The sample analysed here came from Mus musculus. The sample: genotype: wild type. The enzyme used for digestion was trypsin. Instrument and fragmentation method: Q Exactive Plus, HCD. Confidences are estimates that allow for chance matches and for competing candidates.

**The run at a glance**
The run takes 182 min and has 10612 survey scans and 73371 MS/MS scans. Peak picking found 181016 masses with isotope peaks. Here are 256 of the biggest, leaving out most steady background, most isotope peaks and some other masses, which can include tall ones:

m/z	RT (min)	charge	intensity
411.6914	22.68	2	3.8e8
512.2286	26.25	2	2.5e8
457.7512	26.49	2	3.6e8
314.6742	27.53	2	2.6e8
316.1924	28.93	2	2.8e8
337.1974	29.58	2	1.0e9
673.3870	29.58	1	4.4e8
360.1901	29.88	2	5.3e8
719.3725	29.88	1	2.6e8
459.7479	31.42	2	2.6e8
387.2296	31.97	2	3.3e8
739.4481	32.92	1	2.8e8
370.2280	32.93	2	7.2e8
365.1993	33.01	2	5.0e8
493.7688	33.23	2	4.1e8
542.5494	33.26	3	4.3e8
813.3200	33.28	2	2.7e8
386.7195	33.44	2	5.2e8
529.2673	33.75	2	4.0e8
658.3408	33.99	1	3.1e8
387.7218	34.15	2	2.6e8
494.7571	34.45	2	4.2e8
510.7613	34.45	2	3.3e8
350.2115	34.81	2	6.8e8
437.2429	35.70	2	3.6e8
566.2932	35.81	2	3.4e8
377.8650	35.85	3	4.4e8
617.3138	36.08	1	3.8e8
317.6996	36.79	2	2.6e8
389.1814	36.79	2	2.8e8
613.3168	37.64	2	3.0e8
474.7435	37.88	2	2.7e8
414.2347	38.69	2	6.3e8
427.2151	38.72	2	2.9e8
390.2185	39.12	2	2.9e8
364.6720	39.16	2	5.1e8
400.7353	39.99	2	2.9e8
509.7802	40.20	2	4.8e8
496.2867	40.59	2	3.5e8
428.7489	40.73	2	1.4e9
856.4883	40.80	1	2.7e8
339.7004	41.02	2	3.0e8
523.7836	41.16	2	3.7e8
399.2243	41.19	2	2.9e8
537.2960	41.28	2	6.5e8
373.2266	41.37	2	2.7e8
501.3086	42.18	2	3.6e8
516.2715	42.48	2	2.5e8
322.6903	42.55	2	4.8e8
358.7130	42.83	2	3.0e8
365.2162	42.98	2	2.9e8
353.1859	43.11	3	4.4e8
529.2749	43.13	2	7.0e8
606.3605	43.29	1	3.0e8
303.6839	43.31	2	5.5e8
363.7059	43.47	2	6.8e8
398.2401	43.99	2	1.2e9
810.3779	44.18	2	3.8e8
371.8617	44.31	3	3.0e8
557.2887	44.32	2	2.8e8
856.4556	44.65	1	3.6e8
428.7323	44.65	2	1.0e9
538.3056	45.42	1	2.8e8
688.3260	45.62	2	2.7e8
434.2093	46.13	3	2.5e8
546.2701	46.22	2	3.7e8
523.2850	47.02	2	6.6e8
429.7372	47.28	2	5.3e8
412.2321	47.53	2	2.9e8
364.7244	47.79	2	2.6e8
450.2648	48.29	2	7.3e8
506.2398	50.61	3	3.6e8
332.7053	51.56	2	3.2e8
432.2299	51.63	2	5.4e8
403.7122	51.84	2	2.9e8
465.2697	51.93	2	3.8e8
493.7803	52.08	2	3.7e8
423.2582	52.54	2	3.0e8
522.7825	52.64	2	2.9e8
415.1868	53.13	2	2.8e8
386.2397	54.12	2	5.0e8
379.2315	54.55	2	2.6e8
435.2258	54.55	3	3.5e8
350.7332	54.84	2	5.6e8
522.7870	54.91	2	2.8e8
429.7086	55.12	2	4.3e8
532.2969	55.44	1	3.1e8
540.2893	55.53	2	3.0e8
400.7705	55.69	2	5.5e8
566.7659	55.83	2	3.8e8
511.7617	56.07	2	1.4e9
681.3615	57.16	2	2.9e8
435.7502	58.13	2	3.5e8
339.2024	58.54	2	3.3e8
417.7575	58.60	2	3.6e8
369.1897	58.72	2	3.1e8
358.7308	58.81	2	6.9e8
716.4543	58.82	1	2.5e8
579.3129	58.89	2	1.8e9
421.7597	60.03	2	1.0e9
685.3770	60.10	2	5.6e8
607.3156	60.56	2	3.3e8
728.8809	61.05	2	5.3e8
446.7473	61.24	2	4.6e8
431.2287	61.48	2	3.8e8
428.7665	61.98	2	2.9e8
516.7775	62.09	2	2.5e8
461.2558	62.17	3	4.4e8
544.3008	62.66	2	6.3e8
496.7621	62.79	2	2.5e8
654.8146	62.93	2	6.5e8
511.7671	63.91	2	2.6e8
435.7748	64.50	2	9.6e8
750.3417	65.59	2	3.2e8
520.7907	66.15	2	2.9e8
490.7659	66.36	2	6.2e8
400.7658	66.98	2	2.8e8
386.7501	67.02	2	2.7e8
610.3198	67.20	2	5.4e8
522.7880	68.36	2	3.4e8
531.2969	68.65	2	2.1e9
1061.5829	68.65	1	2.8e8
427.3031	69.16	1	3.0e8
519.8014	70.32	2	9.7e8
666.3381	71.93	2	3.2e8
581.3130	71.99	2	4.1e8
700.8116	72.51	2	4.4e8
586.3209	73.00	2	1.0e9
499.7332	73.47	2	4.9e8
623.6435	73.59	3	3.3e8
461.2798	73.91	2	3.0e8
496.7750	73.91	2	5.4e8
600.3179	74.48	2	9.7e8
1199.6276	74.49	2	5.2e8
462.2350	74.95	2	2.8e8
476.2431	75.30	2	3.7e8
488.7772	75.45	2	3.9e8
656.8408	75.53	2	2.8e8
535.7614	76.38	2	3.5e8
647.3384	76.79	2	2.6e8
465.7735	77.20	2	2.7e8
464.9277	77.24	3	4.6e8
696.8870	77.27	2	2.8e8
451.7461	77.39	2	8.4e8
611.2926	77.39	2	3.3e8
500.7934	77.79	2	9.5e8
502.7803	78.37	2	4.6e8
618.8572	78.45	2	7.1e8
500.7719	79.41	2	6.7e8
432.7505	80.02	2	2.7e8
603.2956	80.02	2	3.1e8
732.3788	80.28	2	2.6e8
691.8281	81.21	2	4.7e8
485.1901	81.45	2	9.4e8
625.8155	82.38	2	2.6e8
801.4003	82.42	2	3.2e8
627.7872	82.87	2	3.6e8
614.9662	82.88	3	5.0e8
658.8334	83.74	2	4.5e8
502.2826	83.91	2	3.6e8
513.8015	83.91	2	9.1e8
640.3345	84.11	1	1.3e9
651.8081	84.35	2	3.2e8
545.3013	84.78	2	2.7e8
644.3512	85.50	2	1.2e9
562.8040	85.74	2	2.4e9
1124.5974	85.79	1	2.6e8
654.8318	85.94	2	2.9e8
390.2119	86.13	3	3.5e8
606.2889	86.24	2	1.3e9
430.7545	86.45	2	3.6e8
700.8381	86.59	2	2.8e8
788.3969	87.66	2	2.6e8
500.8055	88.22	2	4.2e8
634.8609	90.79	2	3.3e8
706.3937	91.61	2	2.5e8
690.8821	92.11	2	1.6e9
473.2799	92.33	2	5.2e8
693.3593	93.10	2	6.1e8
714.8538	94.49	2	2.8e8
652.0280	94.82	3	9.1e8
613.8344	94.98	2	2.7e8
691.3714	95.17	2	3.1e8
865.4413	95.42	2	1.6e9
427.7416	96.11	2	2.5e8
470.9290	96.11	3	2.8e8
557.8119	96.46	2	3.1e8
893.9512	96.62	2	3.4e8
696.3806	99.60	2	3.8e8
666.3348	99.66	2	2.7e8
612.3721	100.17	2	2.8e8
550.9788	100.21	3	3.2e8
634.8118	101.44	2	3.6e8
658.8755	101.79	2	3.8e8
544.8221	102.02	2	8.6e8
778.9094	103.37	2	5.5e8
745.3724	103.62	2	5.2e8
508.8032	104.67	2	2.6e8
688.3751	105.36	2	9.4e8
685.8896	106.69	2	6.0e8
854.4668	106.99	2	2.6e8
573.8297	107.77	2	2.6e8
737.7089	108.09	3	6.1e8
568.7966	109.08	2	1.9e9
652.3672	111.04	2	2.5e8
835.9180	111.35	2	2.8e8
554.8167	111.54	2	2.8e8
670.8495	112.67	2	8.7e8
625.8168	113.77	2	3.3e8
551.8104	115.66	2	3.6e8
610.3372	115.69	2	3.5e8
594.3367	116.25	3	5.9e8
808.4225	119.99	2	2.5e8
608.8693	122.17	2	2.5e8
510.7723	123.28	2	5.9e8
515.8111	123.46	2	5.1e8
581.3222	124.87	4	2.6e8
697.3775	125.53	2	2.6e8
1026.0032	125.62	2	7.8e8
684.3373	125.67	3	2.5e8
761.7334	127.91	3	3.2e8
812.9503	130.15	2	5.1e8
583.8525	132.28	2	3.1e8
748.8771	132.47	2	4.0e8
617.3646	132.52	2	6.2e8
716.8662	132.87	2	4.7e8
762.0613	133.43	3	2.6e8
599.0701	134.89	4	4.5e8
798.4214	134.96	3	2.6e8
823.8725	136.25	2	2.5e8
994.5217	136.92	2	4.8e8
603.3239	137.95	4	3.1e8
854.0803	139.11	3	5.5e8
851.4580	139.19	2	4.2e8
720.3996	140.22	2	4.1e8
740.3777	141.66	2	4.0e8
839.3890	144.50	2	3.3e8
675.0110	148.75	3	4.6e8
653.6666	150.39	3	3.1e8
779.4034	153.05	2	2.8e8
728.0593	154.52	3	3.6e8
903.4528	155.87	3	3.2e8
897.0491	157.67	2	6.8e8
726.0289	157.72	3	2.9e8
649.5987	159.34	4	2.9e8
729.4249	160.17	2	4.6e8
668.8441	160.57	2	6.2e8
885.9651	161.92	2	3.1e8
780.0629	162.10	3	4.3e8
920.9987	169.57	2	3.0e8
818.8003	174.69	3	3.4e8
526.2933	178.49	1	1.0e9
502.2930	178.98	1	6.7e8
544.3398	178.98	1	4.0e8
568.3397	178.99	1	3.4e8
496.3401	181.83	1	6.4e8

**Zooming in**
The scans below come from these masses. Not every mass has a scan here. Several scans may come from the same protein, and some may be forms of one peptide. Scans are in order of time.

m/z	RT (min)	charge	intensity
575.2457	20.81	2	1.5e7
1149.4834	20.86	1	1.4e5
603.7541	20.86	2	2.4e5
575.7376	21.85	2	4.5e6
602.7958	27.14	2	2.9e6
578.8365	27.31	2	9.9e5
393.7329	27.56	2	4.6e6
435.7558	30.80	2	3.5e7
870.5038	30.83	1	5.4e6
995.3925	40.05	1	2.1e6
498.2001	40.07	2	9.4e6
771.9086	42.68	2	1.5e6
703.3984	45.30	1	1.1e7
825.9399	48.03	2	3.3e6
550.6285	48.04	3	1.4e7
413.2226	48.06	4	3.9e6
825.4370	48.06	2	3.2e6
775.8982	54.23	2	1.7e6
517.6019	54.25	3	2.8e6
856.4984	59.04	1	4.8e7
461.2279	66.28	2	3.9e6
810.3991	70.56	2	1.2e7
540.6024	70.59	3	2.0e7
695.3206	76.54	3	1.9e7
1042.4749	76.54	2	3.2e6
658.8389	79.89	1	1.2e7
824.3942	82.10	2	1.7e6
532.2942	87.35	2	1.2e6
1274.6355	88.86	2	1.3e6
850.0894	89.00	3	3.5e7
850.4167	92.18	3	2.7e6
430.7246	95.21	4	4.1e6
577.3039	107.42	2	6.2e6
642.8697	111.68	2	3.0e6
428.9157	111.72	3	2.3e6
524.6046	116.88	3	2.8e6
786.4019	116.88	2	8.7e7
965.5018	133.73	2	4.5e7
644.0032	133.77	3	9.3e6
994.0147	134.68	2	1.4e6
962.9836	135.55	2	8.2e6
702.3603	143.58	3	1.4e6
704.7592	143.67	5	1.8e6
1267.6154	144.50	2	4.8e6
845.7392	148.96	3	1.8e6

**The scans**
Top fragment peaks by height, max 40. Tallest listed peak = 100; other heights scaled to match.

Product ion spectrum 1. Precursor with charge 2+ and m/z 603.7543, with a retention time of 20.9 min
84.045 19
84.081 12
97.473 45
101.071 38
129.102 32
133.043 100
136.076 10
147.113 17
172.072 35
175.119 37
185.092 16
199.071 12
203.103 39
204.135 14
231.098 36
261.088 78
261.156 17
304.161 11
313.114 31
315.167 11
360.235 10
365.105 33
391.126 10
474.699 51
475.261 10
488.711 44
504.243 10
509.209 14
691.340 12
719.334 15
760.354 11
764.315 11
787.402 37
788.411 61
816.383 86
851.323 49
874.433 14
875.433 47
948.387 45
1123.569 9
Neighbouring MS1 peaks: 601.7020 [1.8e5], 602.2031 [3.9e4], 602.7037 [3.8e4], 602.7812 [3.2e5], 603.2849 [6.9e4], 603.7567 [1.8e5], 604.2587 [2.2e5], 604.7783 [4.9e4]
Explained peaks:
mz,ion
147.113,y1+
204.135,y2+
504.243,y4+
719.334,y6+
816.383,y7+
488.711,y8++
231.098,b2+
391.126,b3+
129.102,y1-H2O+
203.103,a2+
84.045,imm(E-H2O)
84.081,imm(K-NH3)
133.043,imm(C(cam))
Leading candidate: TEC[+57.0215]PNTNE[+57.0215]GK (confidence 60%) / something unlisted (confidence 40%)
Source protein: MICOS complex subunit Mic60 (Immt, Q8CAQ8), if the peptide is right

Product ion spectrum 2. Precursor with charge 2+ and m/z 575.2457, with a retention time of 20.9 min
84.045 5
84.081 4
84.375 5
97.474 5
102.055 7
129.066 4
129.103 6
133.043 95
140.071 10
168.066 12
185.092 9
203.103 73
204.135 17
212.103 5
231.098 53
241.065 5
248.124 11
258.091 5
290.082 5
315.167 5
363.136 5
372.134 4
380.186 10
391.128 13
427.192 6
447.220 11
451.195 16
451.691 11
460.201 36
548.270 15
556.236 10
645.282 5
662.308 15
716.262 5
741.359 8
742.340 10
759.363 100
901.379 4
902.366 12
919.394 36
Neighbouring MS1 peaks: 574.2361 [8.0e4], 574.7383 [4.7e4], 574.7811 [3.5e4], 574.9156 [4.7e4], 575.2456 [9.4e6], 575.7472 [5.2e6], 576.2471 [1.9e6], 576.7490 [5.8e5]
Explained peaks:
mz,ion
204.135,y2+
447.220,y4+
548.270,y5+
662.308,y6+
759.363,y7+
380.186,y7++
919.394,y8+
460.201,y8++
231.098,b2+
391.128,b3+
129.103,y1-H2O+
315.167,y3-H2O+
645.282,y6-NH3+
741.359,y7-H2O+
742.340,y7-NH3+
901.379,y8-H2O+
902.366,y8-NH3+
451.195,y8-H2O++
451.691,y8-NH3++
203.103,a2+
363.136,a3+
212.103,PN internal
258.091,C[+57.0215]P internal
290.082,EC[+57.0215] internal
372.134,C[+57.0215]PN internal
427.192,PNTN internal
556.236,PNTNE internal
84.045,imm(E-H2O)
84.081,imm(K-NH3)
102.055,imm(E)
133.043,imm(C(cam))
Leading candidate: TEC[+57.0215]PNTNEGK (confidence 99%)
Source protein: MICOS complex subunit Mic60 (Immt, Q8CAQ8)

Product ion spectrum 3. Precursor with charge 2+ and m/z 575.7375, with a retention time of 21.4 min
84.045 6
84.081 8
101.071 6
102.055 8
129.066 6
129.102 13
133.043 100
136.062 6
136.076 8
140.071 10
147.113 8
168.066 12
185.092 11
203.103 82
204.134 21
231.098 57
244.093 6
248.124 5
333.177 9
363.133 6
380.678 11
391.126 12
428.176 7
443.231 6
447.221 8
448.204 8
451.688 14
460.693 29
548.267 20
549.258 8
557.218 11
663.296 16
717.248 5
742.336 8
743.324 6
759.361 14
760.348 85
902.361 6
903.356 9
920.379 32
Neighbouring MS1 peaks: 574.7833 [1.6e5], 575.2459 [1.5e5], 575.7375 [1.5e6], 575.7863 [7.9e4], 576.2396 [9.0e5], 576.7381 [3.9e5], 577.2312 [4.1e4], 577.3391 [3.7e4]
Compared with scan 2, the neutral mass is about 0.98 Da heavier. Shared peaks include that scan's b2+, b3+, y2+, y4+ and y5+. Shifted by that mass, divided by the ion's charge: scan 2's y6+ to 663.296, y7+ to 760.348, y7++ to 380.678, y8+ to 920.379, y8++ to 460.693.
Explained peaks:
mz,ion
147.113,y1+
204.134,y2+
333.177,y3+
447.221,y4+
548.267,y5+
663.296,y6+
760.348,y7+
380.678,y7++
920.379,y8+
460.693,y8++
231.098,b2+
391.126,b3+
129.102,y1-H2O+
742.336,y7-H2O+
743.324,y7-NH3+
902.361,y8-H2O+
903.356,y8-NH3+
451.688,y8-H2O++
203.103,a2+
363.133,a3+
244.093,NE internal
428.176,PN[+0.9840]TN internal
557.218,PN[+0.9840]TNE internal
84.045,imm(E-H2O)
84.081,imm(K-NH3)
102.055,imm(E)
133.043,imm(C(cam))
Leading candidate: TEC[+57.0215]PN[+0.9840]TNEGK (confidence 75%) / TEC[+57.0215]PNTN[+0.9840]EGK (confidence 20%)
Source protein: MICOS complex subunit Mic60 (Immt, Q8CAQ8)

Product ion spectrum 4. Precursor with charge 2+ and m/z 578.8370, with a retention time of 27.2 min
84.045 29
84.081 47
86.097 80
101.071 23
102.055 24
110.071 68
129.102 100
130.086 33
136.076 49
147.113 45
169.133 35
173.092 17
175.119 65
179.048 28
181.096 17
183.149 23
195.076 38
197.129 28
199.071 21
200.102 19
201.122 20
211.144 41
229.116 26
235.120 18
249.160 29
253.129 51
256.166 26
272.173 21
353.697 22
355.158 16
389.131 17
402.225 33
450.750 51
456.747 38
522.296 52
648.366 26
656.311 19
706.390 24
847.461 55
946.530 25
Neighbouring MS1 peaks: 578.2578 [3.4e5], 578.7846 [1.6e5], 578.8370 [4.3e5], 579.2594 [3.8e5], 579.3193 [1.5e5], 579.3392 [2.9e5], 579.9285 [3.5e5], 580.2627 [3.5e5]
Explained peaks:
mz,ion
147.113,y1+
648.366,y5+
847.461,y7+
946.530,y8+
522.296,y9++
211.144,b2+
129.102,y1-H2O+
130.086,y1-NH3+
706.390,b7-H2O+
183.149,a2+
84.045,imm(Q-NH3)
84.081,imm(K-NH3)
86.097,imm(L/I)
101.071,imm(Q)
Leading candidate: LPVAQSQK[+57.0215]TK (confidence 70%) / something unlisted (confidence 30%)
Source protein: MICOS complex subunit Mic60 (Immt, Q8CAQ8), if the peptide is right

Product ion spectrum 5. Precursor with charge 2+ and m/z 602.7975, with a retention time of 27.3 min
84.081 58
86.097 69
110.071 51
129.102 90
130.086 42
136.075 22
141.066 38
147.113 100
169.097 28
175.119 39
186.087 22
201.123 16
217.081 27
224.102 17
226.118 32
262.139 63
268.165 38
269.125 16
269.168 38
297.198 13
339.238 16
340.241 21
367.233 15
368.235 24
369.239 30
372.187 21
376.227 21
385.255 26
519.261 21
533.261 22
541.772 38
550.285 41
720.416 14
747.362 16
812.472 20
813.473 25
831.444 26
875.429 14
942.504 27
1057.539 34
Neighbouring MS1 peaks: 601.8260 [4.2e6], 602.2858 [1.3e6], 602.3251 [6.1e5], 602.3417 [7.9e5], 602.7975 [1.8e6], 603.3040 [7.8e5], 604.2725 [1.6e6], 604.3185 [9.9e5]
Explained peaks:
mz,ion
147.113,y1+
747.362,y6+
875.429,y7+
217.081,b2+
129.102,y1-H2O+
130.086,y1-NH3+
84.081,imm(K-NH3)
86.097,imm(L/I)
Leading candidate: SEIQAEQDR[+0.9840]K (confidence 30%) / SEIQAEQ[+0.9840]DRK (confidence 15%) / something unlisted (confidence 55%)
Source protein: MICOS complex subunit Mic60 (Immt, Q8CAQ8), if the peptide is right

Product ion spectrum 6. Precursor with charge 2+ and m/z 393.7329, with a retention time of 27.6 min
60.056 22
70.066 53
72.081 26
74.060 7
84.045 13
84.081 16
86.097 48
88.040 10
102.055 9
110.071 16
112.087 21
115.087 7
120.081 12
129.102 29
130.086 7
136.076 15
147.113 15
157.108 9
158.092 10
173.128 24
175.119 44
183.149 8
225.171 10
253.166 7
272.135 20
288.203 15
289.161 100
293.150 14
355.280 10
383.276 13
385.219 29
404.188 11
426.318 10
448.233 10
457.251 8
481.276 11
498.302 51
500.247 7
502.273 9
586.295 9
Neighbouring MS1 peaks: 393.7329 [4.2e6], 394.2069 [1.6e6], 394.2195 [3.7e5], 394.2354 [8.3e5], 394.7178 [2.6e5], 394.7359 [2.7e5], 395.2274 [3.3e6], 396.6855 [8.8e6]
Explained peaks:
mz,ion
175.119,y1+
289.161,y3+
404.188,y4+
383.276,b3+
498.302,b4+
157.108,y1-H2O+
158.092,y1-NH3+
272.135,y3-NH3+
500.247,y5-NH3+
253.166,b2-NH3+
481.276,b4-NH3+
355.280,a3+
385.219,prec-NH3++
86.097,imm(L/I)
88.040,imm(D)
112.087,imm(R-NH3)
Leading candidate: LRLDGGR (confidence 90%)
Source protein: Histamine H3 receptor (Hrh3, P58406)

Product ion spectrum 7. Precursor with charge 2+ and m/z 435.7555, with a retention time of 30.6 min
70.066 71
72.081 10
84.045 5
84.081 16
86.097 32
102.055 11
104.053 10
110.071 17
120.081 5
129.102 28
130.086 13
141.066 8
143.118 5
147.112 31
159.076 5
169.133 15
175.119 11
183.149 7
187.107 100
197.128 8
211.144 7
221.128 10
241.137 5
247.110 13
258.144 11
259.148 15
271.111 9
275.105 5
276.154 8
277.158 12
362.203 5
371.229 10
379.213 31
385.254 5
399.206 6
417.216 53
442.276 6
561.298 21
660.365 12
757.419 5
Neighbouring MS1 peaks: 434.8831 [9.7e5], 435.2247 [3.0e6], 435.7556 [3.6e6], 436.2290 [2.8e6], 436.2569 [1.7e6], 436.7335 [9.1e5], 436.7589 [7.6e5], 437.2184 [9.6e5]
Explained peaks:
mz,ion
147.112,y1+
362.203,y3+
561.298,y5+
660.365,y6+
757.419,y7+
379.213,y7++
211.144,b2+
129.102,y1-H2O+
130.086,y1-NH3+
258.144,y2-NH3+
183.149,a2+
70.066,imm(P)
72.081,imm(V)
84.045,imm(Q-NH3)
84.081,imm(K-NH3)
86.097,imm(L/I)
Leading candidate: LPVAQSQK (confidence 99%)
Source protein: MICOS complex subunit Mic60 (Immt, Q8CAQ8)

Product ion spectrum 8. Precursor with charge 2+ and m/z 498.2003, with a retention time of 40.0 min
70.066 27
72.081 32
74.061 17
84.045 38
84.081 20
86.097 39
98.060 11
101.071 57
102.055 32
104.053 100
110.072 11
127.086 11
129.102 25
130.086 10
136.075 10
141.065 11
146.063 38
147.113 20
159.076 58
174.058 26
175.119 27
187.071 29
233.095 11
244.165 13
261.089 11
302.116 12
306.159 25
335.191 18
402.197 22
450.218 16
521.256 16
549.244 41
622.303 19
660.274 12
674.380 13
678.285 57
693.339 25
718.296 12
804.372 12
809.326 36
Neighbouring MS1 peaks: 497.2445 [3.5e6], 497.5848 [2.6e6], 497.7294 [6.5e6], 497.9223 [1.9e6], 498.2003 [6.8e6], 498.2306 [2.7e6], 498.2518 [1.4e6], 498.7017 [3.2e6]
Explained peaks:
mz,ion
175.119,y1+
306.159,y2+
549.244,y4+
678.285,y5+
809.326,y6+
187.071,b2+
660.274,y5-H2O+
159.076,a2+
84.045,imm(E-H2O)
102.055,imm(E)
104.053,imm(M)
Leading candidate: DAMENEMR (confidence 99%)
Source protein: MICOS complex subunit Mic60 (Immt, Q8CAQ8)

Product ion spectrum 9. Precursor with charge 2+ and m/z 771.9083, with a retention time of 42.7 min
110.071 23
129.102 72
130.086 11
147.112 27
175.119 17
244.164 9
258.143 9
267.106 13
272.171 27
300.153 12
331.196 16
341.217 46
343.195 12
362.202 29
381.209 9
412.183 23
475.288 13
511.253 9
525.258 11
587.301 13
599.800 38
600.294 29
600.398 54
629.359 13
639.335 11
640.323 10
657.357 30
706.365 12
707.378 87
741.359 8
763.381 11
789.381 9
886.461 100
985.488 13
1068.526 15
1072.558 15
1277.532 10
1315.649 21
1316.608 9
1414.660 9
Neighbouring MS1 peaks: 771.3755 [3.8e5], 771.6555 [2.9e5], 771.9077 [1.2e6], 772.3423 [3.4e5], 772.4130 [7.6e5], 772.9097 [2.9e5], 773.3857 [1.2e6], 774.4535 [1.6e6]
Explained peaks:
mz,ion
147.112,y1+
362.202,y3+
475.288,y4+
886.461,y8+
1072.558,y10+
1315.649,y12+
343.195,b3+
657.357,b6+
1068.526,b10+
129.102,y1-H2O+
130.086,y1-NH3+
258.143,y2-NH3+
587.301,y5-NH3+
639.335,b6-H2O+
640.323,b6-NH3+
629.359,a6+
412.183,PANE internal
Leading candidate: KVDQSVPANEISQK (confidence 99%)
Source protein: Small ribosomal subunit protein mS31 (Mrps31, Q61733)

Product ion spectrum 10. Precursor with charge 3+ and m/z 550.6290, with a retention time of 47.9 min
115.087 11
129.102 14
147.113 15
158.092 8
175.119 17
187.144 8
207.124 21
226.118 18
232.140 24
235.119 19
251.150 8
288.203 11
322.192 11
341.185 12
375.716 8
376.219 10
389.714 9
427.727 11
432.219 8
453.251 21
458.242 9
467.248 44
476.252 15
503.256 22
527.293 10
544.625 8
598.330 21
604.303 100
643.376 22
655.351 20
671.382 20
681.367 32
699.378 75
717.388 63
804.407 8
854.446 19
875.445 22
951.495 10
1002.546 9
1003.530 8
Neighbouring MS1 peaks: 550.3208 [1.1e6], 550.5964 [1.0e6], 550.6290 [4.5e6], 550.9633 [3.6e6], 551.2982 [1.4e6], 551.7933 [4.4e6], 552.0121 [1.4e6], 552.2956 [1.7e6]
Explained peaks:
mz,ion
175.119,y1+
232.140,y2+
432.219,y4+
503.256,y5+
604.303,y6+
717.388,y7+
854.446,y8+
427.727,y8++
951.495,y9+
476.252,y9++
527.293,b5+
598.330,b6+
699.378,b7+
467.248,b9++
158.092,y1-NH3+
681.367,b7-H2O+
341.185,b7-H2O++
389.714,b8-H2O++
458.242,b9-H2O++
671.382,a7+
544.625,prec-H2O+++
207.124,PH-CO internal
235.119,PH internal
251.150,HI internal
Leading candidate: REIAGATPHITAAEGR (confidence 99%)
Source protein: MICOS complex subunit Mic60 (Immt, Q8CAQ8)

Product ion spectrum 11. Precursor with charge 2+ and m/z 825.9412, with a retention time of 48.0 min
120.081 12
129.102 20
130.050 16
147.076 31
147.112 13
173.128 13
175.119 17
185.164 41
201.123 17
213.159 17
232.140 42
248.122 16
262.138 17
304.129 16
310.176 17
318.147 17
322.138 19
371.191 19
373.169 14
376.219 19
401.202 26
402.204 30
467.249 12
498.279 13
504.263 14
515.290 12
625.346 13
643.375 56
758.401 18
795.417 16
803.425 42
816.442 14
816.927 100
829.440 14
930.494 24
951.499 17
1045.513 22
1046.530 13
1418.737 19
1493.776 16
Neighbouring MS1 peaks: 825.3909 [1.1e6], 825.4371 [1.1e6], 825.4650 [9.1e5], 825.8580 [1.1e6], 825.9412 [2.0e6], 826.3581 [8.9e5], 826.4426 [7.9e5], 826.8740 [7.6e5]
Explained peaks:
mz,ion
175.119,y1+
232.140,y2+
951.499,y9+
1493.776,y15+
467.249,b9++
1418.737,b14+
816.927,prec-NH3++
371.191,EIAG internal
373.169,TAAE internal
Leading candidate: REIAGATPHITAAEGR as its M+1 isotope (confidence 75%) / something unlisted (confidence 25%)
Source protein: MICOS complex subunit Mic60 (Immt, Q8CAQ8), if the peptide is right

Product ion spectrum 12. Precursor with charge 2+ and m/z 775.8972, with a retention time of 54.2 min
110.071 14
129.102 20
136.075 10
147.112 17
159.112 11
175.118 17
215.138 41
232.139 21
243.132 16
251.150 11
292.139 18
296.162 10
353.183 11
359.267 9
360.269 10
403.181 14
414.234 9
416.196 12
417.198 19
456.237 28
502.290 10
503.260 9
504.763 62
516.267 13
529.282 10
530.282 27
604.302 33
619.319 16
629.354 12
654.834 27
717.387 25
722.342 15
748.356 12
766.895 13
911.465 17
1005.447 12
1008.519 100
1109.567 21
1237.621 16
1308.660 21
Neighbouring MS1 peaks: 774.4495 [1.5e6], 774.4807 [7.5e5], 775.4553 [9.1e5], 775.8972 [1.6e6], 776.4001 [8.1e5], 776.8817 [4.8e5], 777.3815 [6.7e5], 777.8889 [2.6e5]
Relative to scan 10, the neutral mass is about 99.09 Da lighter. Shared peaks include that scan's y1+, y2+, y5+, y6+ and y7+.
Explained peaks:
mz,ion
175.118,y1+
232.139,y2+
503.260,y5+
604.302,y6+
717.387,y7+
911.465,y8+
456.237,y8++
1008.519,y9+
504.763,y9++
1109.567,y10+
1237.621,y12+
619.319,y12++
1308.660,y13+
654.834,y13++
243.132,b2+
296.162,b3-H2O+
353.183,b4-H2O+
215.138,a2+
766.895,prec-H2O++
292.139,PH[+57.0215] internal
110.071,imm(H)
Leading candidate: EIAGATPH[+57.0215]ITAAEGR (confidence 90%)
Source protein: MICOS complex subunit Mic60 (Immt, Q8CAQ8)

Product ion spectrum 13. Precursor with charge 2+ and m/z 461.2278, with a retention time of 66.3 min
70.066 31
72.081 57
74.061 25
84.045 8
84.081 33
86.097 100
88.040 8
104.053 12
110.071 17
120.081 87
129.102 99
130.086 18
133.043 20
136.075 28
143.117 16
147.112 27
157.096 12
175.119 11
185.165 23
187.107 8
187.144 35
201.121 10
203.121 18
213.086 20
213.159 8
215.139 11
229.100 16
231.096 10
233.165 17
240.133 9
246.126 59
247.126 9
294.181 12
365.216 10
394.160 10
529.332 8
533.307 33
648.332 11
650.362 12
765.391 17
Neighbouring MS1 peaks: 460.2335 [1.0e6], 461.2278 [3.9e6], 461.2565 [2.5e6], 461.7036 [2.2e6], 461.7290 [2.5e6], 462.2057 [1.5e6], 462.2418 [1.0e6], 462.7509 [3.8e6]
Explained peaks:
mz,ion
147.112,y1+
294.181,y2+
365.216,y3+
533.307,y5+
648.332,y6+
129.102,y1-H2O+
130.086,y1-NH3+
133.043,a1+
246.126,a2+
213.086,DP internal
240.133,PAA internal
70.066,imm(P)
84.081,imm(K-NH3)
86.097,imm(L/I)
88.040,imm(D)
120.081,imm(F)
Leading candidate: C[+57.0215]LDPAAFK (confidence 90%)
Source protein: Electron transfer flavoprotein-ubiquinone oxidoreductase, mitochondrial (Etfdh, Q921G7)

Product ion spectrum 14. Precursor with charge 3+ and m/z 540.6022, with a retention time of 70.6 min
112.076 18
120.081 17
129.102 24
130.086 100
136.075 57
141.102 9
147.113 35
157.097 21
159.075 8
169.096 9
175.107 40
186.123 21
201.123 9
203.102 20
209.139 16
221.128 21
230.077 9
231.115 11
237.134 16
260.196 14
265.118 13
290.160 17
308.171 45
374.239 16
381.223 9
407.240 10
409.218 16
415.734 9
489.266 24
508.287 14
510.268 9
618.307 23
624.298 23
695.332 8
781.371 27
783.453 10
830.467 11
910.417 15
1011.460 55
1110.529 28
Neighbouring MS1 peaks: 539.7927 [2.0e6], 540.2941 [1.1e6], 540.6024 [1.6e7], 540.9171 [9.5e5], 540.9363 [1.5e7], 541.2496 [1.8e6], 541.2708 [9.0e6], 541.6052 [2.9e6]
Explained peaks:
mz,ion
147.113,y1+
260.196,y2+
374.239,y3+
489.266,y4+
618.307,y5+
781.371,y6+
910.417,y7+
1011.460,y8+
1110.529,y9+
624.298,y10++
203.102,b2+
510.268,b5+
129.102,y1-H2O+
130.086,y1-NH3+
175.107,a2+
159.075,TG internal
201.123,VT internal
209.139,HV-CO internal
230.077,DN internal
237.134,HV internal
308.171,GLH internal
407.240,GLHV internal
409.218,TGLH internal
136.075,imm(Y)
Leading candidate: TTGLHVTEYEDNLK (confidence 99%)
Source protein: Electron transfer flavoprotein-ubiquinone oxidoreductase, mitochondrial (Etfdh, Q921G7)

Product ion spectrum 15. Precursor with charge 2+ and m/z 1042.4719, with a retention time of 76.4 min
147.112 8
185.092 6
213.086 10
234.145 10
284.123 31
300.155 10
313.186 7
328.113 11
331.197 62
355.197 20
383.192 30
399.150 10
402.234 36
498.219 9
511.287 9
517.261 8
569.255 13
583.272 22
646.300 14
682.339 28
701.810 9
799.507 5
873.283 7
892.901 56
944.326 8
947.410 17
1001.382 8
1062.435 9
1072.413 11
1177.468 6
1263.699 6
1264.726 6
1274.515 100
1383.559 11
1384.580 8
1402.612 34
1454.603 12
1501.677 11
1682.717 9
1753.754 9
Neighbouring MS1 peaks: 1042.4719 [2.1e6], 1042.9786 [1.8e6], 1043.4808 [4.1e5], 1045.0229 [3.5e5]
Explained peaks:
mz,ion
147.112,y1+
234.145,y2+
331.197,y3+
402.234,y4+
517.261,y5+
646.300,y6+
947.410,y8+
1062.435,y9+
1177.468,y10+
1274.515,y11+
1402.612,y12+
701.810,y12++
1501.677,y13+
892.901,y16++
300.155,b3+
583.272,b6+
682.339,b7+
1682.717,b15+
1753.754,b16+
313.186,y3-H2O+
185.092,PS internal
213.086,DP internal
284.123,ADP internal
328.113,DPD internal
383.192,PDAV internal
399.150,ADPD internal
511.287,PDAVK internal
Leading candidate: IADPDAVKPDDWDEDAPSK (confidence 99%)
Source protein: Calnexin (Canx, P35564)

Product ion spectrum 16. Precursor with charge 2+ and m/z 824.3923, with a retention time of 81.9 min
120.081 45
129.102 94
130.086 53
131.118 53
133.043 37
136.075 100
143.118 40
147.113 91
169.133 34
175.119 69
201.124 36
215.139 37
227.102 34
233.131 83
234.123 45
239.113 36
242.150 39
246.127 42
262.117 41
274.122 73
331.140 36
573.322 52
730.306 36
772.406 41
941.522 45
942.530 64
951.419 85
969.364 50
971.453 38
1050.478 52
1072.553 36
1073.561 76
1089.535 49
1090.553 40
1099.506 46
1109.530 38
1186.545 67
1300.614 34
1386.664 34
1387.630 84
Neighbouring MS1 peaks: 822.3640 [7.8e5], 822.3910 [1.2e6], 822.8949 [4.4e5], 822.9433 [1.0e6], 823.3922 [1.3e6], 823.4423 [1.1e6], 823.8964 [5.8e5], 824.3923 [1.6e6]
Explained peaks:
mz,ion
175.119,y1+
730.306,y6+
971.453,y8+
1099.506,y10+
1186.545,y11+
1386.664,y13+
262.117,b2+
331.140,b3-H2O+
234.123,a2+
120.081,imm(F)
Leading candidate: NFSLSGAQIDDNNPR (confidence 90%)
Source protein: Dihydropyrimidinase-related protein 1 (Crmp1, P97427)

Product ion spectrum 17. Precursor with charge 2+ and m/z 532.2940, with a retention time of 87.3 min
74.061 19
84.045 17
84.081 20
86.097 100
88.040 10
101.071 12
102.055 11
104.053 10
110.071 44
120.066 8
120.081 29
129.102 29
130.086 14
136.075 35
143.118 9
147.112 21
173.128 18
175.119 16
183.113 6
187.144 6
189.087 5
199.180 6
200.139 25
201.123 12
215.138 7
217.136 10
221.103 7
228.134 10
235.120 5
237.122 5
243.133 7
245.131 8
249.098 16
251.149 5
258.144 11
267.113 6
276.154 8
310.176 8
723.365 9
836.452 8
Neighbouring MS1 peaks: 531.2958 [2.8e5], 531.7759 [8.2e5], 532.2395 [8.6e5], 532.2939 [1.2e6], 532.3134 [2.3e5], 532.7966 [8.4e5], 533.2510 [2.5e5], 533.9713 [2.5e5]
Explained peaks:
mz,ion
147.112,y1+
276.154,y2+
249.098,b2+
129.102,y1-H2O+
130.086,y1-NH3+
258.144,y2-H2O+
84.045,a1+
221.103,a2+
84.081,imm(K-NH3)
86.097,imm(L/I)
101.071,imm(Q)
102.055,imm(E)
110.071,imm(H)
Leading candidate: [-17.0265]-QHIELALEK (confidence 90%)
Source protein: MICOS complex subunit Mic60 (Immt, Q8CAQ8)

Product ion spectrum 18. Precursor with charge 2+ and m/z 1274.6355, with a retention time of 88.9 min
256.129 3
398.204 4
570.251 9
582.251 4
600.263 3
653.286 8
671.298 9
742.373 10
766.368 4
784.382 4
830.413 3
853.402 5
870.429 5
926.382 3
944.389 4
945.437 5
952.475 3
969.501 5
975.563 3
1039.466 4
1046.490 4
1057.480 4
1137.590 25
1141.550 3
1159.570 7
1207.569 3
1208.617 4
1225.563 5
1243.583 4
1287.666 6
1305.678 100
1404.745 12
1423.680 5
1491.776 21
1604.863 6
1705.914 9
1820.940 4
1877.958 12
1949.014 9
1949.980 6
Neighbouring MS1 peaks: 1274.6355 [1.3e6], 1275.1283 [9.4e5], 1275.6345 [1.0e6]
Explained peaks:
mz,ion
742.373,y6+
870.429,y7+
969.501,y8+
1137.590,y10+
1208.617,y11+
1305.678,y12+
1404.745,y13+
1491.776,y14+
1604.863,y15+
1705.914,y16+
1820.940,y17+
1877.958,y18+
1949.014,y19+
600.263,b7+
671.298,b8+
944.389,b11+
1057.480,b12+
1243.583,b14+
853.402,y7-NH3+
952.475,y8-NH3+
1287.666,y12-H2O+
582.251,b7-H2O+
653.286,b8-H2O+
926.382,b11-H2O+
1039.466,b12-H2O+
1225.563,b14-H2O+
256.129,PAS internal
398.204,PASAA internal
Leading candidate: GDTPASAAGDTLSVPAPAVQHEDTIK (confidence 99%)
Source protein: a variant or close relative of MICOS complex subunit Mic60 (Immt, Q8CAQ8)

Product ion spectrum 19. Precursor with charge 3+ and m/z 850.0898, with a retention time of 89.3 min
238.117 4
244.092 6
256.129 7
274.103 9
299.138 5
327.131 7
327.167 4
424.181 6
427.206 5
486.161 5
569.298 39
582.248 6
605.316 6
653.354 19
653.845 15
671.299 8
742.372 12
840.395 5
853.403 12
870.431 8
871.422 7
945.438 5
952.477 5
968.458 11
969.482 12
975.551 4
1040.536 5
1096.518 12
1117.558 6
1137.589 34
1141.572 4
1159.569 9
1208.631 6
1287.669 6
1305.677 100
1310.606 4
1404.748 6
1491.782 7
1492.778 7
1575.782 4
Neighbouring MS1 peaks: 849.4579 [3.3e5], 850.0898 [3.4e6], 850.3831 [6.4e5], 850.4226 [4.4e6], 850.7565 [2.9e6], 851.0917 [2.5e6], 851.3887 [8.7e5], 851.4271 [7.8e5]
The same neutral mass as scan 18, at another charge and at about the same time. Recurring here: scan 18's b8+, y6+, y7+, y10+, y11+, y12+, y13+ and y14+.
Explained peaks:
mz,ion
605.316,y5+
742.372,y6+
870.431,y7+
1040.536,y9+
1137.589,y10+
569.298,y10++
1208.631,y11+
1305.677,y12+
1404.748,y13+
1491.782,y14+
274.103,b3+
671.299,b8+
853.403,y7-NH3+
427.206,y7-NH3++
952.477,y8-NH3+
1287.669,y12-H2O+
424.181,b5-H2O+
582.248,b7-H2O+
238.117,PAS-H2O internal
244.092,AGD internal
256.129,PAS internal
327.167,PASA internal
1492.778,y14+ iso1
Leading candidate: GDTPASAAGDTLSVPAPAVQHEDTIK (confidence 90%)
Source protein: a variant or close relative of MICOS complex subunit Mic60 (Immt, Q8CAQ8)

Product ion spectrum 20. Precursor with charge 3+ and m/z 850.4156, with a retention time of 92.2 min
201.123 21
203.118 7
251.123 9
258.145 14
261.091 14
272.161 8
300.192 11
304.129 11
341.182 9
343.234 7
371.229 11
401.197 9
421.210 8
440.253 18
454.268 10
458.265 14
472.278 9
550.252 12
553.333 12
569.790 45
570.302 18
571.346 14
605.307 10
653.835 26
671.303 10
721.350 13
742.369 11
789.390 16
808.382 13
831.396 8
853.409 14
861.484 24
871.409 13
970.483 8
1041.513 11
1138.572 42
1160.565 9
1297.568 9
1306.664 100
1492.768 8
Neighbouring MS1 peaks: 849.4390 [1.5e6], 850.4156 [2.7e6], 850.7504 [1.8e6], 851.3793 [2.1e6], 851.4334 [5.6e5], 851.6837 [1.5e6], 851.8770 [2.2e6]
Compared with scan 18, the neutral mass is about 0.97 Da heavier. The peaks in common include scan 18's b8+ and y6+. Moved by the same mass: scan 18's y7+ to 871.409, y8+ to 970.483, y10+ to 1138.572, y12+ to 1306.664, y14+ to 1492.768.
Explained peaks:
mz,ion
605.307,y5+
742.369,y6+
871.409,y7+
970.483,y8+
1041.513,y9+
1138.572,y10+
569.790,y10++
1306.664,y12+
653.835,y12++
1492.768,y14+
671.303,b8+
343.234,y3-H2O+
458.265,y4-H2O+
853.409,y7-H2O+
201.123,LS internal
300.192,LSV internal
Leading candidate: GDTPASAAGDTLSVPAPAVQ[+0.9840]HEDTIK (confidence 90%)
Source protein: a variant or close relative of MICOS complex subunit Mic60 (Immt, Q8CAQ8)

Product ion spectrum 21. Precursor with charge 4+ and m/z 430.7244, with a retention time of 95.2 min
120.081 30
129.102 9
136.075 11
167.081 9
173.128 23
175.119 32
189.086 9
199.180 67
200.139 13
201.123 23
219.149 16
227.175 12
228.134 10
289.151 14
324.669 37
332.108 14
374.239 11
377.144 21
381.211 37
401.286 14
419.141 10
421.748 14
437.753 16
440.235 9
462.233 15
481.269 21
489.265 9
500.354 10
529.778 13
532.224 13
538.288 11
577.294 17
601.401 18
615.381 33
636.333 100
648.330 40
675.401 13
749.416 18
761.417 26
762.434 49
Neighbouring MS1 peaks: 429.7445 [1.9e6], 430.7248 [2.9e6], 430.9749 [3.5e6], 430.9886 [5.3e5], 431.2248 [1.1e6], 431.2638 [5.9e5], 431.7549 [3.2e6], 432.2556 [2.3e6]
Explained peaks:
mz,ion
175.119,y1+
440.235,y3+
577.294,y4+
289.151,y4++
648.330,y5+
324.669,y5++
761.417,y6+
381.211,y6++
437.753,y7++
481.269,y8++
538.288,y9++
201.123,b2+
532.224,b5+
529.778,y9-NH3++
173.128,a2+
332.108,TDD internal
419.141,STDD internal
Leading candidate: LSTDDLNSLIAHAH[+57.0215]R (confidence 70%) / something unlisted (confidence 30%)
Source protein: MICOS complex subunit Mic60 (Immt, Q8CAQ8), if the peptide is right

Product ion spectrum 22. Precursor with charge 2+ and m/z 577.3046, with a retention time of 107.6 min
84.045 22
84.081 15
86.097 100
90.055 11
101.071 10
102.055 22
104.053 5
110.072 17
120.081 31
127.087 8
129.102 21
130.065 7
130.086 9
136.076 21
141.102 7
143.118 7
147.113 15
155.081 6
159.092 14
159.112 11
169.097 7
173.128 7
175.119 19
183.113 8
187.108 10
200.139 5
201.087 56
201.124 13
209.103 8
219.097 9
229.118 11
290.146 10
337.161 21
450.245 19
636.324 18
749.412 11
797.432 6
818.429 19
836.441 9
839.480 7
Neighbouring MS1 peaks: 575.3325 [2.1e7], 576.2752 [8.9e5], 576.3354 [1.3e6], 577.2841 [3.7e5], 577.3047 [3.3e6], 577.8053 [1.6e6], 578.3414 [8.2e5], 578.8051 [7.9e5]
Explained peaks:
mz,ion
90.055,y1+
219.097,y2+
209.103,b2+
337.161,b3+
450.245,b4+
636.324,b5+
749.412,b6+
836.441,b7+
201.087,y2-H2O+
818.429,b7-H2O+
159.112,SV-CO internal
169.097,SV-H2O internal
173.128,LS-CO internal
183.113,LS-H2O internal
187.108,SV internal
201.124,LS internal
229.118,VE internal
84.045,imm(E-H2O)
86.097,imm(L/I)
101.071,imm(Q)
102.055,imm(E)
110.072,imm(H)
159.092,imm(W)
Leading candidate: AHQLWLSVEA (confidence 99%)
Source protein: MICOS complex subunit Mic60 (Immt, Q8CAQ8)

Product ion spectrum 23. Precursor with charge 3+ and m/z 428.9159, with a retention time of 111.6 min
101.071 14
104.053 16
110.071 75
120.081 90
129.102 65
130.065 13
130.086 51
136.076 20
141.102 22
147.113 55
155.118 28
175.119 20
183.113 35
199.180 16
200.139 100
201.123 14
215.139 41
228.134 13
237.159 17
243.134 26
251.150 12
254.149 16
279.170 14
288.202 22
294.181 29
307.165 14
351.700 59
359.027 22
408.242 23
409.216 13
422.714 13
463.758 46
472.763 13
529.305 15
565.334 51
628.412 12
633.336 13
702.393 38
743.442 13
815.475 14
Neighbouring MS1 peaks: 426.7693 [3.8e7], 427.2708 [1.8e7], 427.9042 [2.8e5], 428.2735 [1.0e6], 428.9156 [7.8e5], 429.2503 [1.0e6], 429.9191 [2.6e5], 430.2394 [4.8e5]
Explained peaks:
mz,ion
147.113,y1+
294.181,y2+
565.334,y5+
702.393,y6+
351.700,y6++
815.475,y7+
408.242,y7++
472.763,y8++
529.305,y9++
228.134,b2+
129.102,y1-H2O+
130.086,y1-NH3+
463.758,y8-H2O++
200.139,a2+
215.139,TL internal
243.134,LE internal
251.150,IH internal
409.216,IHGT internal
110.071,imm(H)
120.081,imm(F)
Leading candidate: NLLEIHGTLFK (confidence 99%)
Source protein: NAD-dependent protein deacylase sirtuin-5, mitochondrial (Sirt5, Q8K2C6)

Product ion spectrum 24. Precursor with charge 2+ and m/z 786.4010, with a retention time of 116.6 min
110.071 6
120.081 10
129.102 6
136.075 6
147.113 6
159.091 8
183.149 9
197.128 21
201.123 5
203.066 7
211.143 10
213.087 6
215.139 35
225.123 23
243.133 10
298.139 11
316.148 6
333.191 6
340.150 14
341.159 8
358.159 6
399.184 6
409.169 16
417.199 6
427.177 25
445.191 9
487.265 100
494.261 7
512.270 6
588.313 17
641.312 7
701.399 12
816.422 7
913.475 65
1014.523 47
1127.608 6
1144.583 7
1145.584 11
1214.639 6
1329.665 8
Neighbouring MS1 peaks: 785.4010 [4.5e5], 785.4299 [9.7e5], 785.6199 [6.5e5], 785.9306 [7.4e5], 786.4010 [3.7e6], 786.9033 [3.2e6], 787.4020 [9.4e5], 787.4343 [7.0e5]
Explained peaks:
mz,ion
147.113,y1+
333.191,y2+
487.265,y4+
588.313,y5+
701.399,y6+
816.422,y7+
913.475,y8+
1014.523,y9+
1127.608,y10+
1214.639,y11+
1329.665,y12+
243.133,b2+
358.159,b3+
445.191,b4+
129.102,y1-H2O+
225.123,b2-H2O+
340.150,b3-H2O+
427.177,b4-H2O+
641.312,b6-H2O+
215.139,a2+
417.199,a4+
201.123,SI internal
203.066,DS internal
213.087,PD internal
298.139,LDS-H2O internal
316.148,LDS internal
341.159,PGW internal
159.091,imm(W)
Leading candidate: ELDSITPDITPGWK (confidence 99%)
Source protein: MICOS complex subunit Mic60 (Immt, Q8CAQ8)

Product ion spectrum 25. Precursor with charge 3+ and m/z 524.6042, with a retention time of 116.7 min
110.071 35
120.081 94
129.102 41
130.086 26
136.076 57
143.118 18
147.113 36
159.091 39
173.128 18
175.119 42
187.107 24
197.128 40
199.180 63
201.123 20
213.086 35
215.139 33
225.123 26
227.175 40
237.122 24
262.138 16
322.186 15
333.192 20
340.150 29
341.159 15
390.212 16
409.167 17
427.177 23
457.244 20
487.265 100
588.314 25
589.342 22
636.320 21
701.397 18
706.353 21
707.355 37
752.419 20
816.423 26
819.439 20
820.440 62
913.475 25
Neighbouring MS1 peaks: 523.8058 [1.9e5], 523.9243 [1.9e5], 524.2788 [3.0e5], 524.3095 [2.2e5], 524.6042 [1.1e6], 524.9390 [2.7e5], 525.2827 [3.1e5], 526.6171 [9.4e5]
Same neutral mass as scan 24, at another charge and at about the same time. Recurring here: scan 24's y1+, y2+, y4+, y5+, y6+, y7+ and y8+.
Explained peaks:
mz,ion
147.113,y1+
333.192,y2+
390.212,y3+
487.265,y4+
588.314,y5+
701.397,y6+
816.423,y7+
913.475,y8+
457.244,y8++
129.102,y1-H2O+
130.086,y1-NH3+
225.123,b2-H2O+
340.150,b3-H2O+
427.177,b4-H2O+
215.139,a2+
341.159,PGW internal
159.091,imm(W)
Leading candidate: ELDSITPDITPGWK (confidence 99%)
Source protein: MICOS complex subunit Mic60 (Immt, Q8CAQ8)

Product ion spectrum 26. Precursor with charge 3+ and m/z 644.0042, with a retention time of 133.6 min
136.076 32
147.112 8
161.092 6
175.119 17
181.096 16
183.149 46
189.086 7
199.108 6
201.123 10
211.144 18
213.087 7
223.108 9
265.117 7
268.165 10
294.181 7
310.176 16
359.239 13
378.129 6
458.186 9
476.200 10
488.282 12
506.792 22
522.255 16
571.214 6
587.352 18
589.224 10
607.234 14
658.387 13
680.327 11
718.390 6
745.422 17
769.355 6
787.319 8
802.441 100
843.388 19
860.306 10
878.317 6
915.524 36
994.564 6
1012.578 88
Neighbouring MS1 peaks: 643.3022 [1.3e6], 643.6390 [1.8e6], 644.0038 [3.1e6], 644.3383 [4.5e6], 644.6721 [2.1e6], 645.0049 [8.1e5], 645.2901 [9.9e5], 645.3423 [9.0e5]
Explained peaks:
mz,ion
175.119,y1+
359.239,y3+
488.282,y4+
587.352,y5+
294.181,y5++
658.387,y6+
745.422,y7+
802.441,y8+
915.524,y9+
1012.578,y10+
506.792,y10++
189.086,b2+
476.200,b5+
607.234,b6+
994.564,y10-H2O+
458.186,b5-H2O+
589.224,b6-H2O+
161.092,a2+
181.096,PT-H2O internal
183.149,IP-CO internal
199.108,PT internal
211.144,IP internal
268.165,PLG internal
Leading candidate: TSSAEMPTIPLGSAVEAIR (confidence 99%)
Source protein: MICOS complex subunit Mic60 (Immt, Q8CAQ8)

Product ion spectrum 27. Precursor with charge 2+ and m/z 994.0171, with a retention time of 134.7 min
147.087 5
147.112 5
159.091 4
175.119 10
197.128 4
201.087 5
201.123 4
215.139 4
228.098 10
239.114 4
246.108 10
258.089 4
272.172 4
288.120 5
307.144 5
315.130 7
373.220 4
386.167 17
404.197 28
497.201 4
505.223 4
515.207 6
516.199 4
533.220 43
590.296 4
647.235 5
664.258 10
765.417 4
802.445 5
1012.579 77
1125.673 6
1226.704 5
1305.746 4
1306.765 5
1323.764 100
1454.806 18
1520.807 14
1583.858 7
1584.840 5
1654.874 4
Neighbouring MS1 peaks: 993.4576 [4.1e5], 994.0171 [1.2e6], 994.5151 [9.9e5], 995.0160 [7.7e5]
Against scan 26, this peptide measures about 57.03 Da heavier. The peaks in common include that scan's y1+, y8+ and y10+. Moved by the same mass: that scan's b2+ to 246.108, b5+ to 533.220, b6+ to 664.258.
Explained peaks:
mz,ion
175.119,y1+
802.445,y8+
1012.579,y10+
1125.673,y11+
1226.704,y12+
1323.764,y13+
1454.806,y14+
1583.858,y15+
1654.874,y16+
246.108,b2+
533.220,b5+
664.258,b6+
1305.746,y13-H2O+
228.098,b2-H2O+
315.130,b3-H2O+
386.167,b4-H2O+
515.207,b5-H2O+
505.223,a5+
197.128,TI-H2O internal
201.087,AE internal
215.139,TI internal
288.120,SAE internal
Leading candidate: [+57.0215]-TSSAEMPTIPLGSAVEAIR (confidence 65%) / something unlisted (confidence 35%)
Source protein: MICOS complex subunit Mic60 (Immt, Q8CAQ8), if the peptide is right

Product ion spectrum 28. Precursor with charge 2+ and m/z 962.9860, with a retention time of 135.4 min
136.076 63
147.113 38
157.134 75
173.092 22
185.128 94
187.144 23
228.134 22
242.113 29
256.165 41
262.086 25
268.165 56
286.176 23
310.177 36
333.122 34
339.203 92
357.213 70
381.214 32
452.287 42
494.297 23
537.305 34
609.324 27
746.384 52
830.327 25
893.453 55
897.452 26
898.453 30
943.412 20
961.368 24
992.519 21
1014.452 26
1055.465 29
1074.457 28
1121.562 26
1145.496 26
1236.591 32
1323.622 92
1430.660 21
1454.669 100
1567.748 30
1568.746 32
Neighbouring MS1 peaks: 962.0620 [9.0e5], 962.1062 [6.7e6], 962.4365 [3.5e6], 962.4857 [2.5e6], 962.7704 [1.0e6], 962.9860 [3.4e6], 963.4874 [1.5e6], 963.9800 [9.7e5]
Explained peaks: nothing assigned
Leading candidate: unknown

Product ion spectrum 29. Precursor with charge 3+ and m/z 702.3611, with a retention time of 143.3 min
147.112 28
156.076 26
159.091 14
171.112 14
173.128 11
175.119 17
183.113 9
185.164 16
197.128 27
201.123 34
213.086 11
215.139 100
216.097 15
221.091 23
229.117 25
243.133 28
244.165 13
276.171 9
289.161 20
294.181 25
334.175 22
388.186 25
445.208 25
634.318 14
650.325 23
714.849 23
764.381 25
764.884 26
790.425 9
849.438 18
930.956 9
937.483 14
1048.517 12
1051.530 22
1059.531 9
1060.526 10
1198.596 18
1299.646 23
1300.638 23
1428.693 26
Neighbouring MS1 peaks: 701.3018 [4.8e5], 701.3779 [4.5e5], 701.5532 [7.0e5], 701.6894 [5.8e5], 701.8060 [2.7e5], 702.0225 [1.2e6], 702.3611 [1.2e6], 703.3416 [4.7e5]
Explained peaks:
mz,ion
147.112,y1+
1299.646,y12+
650.325,y12++
1428.693,y13+
714.849,y13++
764.381,y14++
764.884,y14++ iso1
1300.638,y12+ iso1
Leading candidate: GFFLLVEGGRIDHGHHEGK (confidence 60%) / something unlisted (confidence 40%)
Source protein: Alkaline phosphatase, tissue-nonspecific isozyme (Alpl, P09242), if the peptide is right

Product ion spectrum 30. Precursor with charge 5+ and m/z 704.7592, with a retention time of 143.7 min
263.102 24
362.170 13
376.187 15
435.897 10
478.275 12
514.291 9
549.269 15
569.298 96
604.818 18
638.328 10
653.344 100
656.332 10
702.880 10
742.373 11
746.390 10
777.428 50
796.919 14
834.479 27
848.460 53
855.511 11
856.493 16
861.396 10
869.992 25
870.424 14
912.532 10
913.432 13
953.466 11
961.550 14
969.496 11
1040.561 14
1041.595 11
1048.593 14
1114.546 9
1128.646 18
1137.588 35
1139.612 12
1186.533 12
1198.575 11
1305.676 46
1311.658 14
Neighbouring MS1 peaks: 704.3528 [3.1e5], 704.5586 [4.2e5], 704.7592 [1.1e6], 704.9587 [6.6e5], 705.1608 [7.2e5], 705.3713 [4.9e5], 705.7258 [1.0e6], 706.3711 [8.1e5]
Explained peaks:
mz,ion
742.373,y6+
870.424,y7+
969.496,y8+
1137.588,y10+
569.298,y10++
604.818,y11++
1305.676,y12+
653.344,y12++
435.897,y12+++
702.880,y13++
746.390,y14++
1186.533,b14+
Leading candidate: GDTPASAASTGAAQIISAAGDTLSVPAPAVQHEDTIK as its M+1 isotope (confidence 90%)
Source protein: MICOS complex subunit Mic60 (Immt, Q8CAQ8)

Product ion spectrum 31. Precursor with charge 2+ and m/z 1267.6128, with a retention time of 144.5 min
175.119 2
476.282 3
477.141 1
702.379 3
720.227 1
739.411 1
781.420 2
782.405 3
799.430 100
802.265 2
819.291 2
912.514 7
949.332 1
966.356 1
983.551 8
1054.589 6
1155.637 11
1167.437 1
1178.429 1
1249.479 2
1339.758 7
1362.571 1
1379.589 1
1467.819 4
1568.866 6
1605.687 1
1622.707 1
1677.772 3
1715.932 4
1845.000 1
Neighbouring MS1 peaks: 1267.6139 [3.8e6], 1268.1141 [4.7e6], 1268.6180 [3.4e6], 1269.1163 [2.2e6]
Explained peaks:
mz,ion
175.119,y1+
476.282,y4+
702.379,y6+
799.430,y7+
912.514,y8+
983.551,y9+
1054.589,y10+
1155.637,y11+
1339.758,y13+
1467.819,y14+
1568.866,y15+
1715.932,y16+
819.291,b7+
966.356,b8+
1379.589,b12+
1622.707,b15+
781.420,y7-H2O+
782.405,y7-NH3+
802.265,b7-NH3+
949.332,b8-NH3+
1249.479,b11-NH3+
1362.571,b12-NH3+
1605.687,b15-NH3+
477.141,NC[+57.0215]SD internal
Leading candidate: VNC[+57.0215]SDNEFTQALTAAIPPESLTR (confidence 99%)
Source protein: MICOS complex subunit Mic60 (Immt, Q8CAQ8)

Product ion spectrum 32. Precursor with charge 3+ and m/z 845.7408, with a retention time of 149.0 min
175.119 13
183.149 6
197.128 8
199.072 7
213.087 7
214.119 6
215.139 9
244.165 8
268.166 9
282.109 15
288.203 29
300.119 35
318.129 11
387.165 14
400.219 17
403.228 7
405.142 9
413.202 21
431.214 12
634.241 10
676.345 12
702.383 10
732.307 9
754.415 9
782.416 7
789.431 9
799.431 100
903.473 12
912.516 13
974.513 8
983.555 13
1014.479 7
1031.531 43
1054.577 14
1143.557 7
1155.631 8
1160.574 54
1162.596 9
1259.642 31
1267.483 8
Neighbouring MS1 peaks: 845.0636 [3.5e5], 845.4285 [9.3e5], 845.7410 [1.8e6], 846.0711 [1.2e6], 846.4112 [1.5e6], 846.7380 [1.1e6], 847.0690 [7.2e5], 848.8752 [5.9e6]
Compared with scan 31, this peptide measures about 0.99 Da heavier. Recurring here: that scan's y1+, y6+, y7+, y8+, y9+, y10+ and y11+.
Explained peaks:
mz,ion
175.119,y1+
702.383,y6+
799.431,y7+
400.219,y7++
912.516,y8+
983.555,y9+
1054.577,y10+
1155.631,y11+
214.119,b2+
1267.483,b11+
782.416,y7-NH3+
431.214,ESLT internal
Leading candidate: VNC[+57.0215]SDN[+0.9840]EFTQALTAAIPPESLTR (confidence 50%) / VNC[+57.0215]SDNEFTQ[+0.9840]ALTAAIPPESLTR (confidence 30%) / something unlisted (confidence 20%)
Source protein: MICOS complex subunit Mic60 (Immt, Q8CAQ8), if the peptide is right

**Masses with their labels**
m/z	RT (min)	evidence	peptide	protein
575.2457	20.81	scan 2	TEC[+57.0215]PNTNEGK	Immt
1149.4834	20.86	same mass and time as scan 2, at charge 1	TEC[+57.0215]PNTNEGK	Immt
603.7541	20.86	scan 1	TEC[+57.0215]PNTNE[+57.0215]GK (uncertain)	Immt, if the peptide is right
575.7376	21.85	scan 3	TEC[+57.0215]PN[+0.9840]TNEGK (site uncertain)	Immt
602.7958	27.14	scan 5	SEIQAEQDR[+0.9840]K (only a guess)	Immt, if the peptide is right
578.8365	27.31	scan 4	LPVAQSQK[+57.0215]TK (uncertain)	Immt, if the peptide is right
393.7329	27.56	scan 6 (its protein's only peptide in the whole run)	LRLDGGR	Hrh3 (rests on one peptide)
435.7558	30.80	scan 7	LPVAQSQK	Immt
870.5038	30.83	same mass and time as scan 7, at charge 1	LPVAQSQK	Immt
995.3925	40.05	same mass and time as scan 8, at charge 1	DAMENEMR	Immt
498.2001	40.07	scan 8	DAMENEMR	Immt
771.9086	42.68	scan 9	KVDQSVPANEISQK	Mrps31
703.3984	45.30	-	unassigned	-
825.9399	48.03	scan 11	REIAGATPHITAAEGR as its M+1 isotope (uncertain)	Immt, if the peptide is right
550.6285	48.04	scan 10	REIAGATPHITAAEGR	Immt
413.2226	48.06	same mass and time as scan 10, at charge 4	REIAGATPHITAAEGR	Immt
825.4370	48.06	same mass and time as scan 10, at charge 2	REIAGATPHITAAEGR	Immt
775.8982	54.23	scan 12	EIAGATPH[+57.0215]ITAAEGR	Immt
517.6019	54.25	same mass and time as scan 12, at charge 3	EIAGATPH[+57.0215]ITAAEGR	Immt
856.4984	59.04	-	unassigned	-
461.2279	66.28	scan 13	C[+57.0215]LDPAAFK	Etfdh
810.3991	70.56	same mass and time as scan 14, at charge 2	TTGLHVTEYEDNLK	Etfdh
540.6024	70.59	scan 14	TTGLHVTEYEDNLK	Etfdh
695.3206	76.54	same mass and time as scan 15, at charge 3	IADPDAVKPDDWDEDAPSK	Canx
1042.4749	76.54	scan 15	IADPDAVKPDDWDEDAPSK	Canx
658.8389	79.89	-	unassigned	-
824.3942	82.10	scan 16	NFSLSGAQIDDNNPR	Crmp1
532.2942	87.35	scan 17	[-17.0265]-QHIELALEK	Immt
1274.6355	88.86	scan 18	GDTPASAAGDTLSVPAPAVQHEDTIK	a variant or close relative of Immt
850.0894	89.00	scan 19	GDTPASAAGDTLSVPAPAVQHEDTIK	a variant or close relative of Immt
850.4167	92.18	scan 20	GDTPASAAGDTLSVPAPAVQ[+0.9840]HEDTIK	a variant or close relative of Immt
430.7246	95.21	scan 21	LSTDDLNSLIAHAH[+57.0215]R (uncertain)	Immt, if the peptide is right
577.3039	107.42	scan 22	AHQLWLSVEA	Immt
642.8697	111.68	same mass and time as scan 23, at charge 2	NLLEIHGTLFK	Sirt5
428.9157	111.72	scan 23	NLLEIHGTLFK	Sirt5
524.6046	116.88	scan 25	ELDSITPDITPGWK	Immt
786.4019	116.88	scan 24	ELDSITPDITPGWK	Immt
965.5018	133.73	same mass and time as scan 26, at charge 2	TSSAEMPTIPLGSAVEAIR	Immt
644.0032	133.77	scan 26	TSSAEMPTIPLGSAVEAIR	Immt
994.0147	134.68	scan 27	[+57.0215]-TSSAEMPTIPLGSAVEAIR (uncertain)	Immt, if the peptide is right
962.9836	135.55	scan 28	unassigned	-
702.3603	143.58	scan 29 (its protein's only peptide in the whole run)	GFFLLVEGGRIDHGHHEGK (uncertain)	Alpl, if the peptide is right (rests on one peptide)
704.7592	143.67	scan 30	GDTPASAASTGAAQIISAAGDTLSVPAPAVQHEDTIK as its M+1 isotope	Immt
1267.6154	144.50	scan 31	VNC[+57.0215]SDNEFTQALTAAIPPESLTR	Immt
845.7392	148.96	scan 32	VNC[+57.0215]SDN[+0.9840]EFTQALTAAIPPESLTR (uncertain)	Immt, if the peptide is right

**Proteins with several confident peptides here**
- Scans 2, 3, 7, 8, 10, 12, 17, 18, 19, 20, 22, 24, 25, 26, 30 and 31: 12 peptides of MICOS complex subunit Mic60 (Immt, Q8CAQ8) or of its close relatives. Scans 1, 4, 5, 11, 21, 27 and 32 may belong here too.
- Scans 13 and 14: 2 peptides of Electron transfer flavoprotein-ubiquinone oxidoreductase, mitochondrial (Etfdh, Q921G7). These scans cover residues 117-124 and 426-439 of its 616 residues.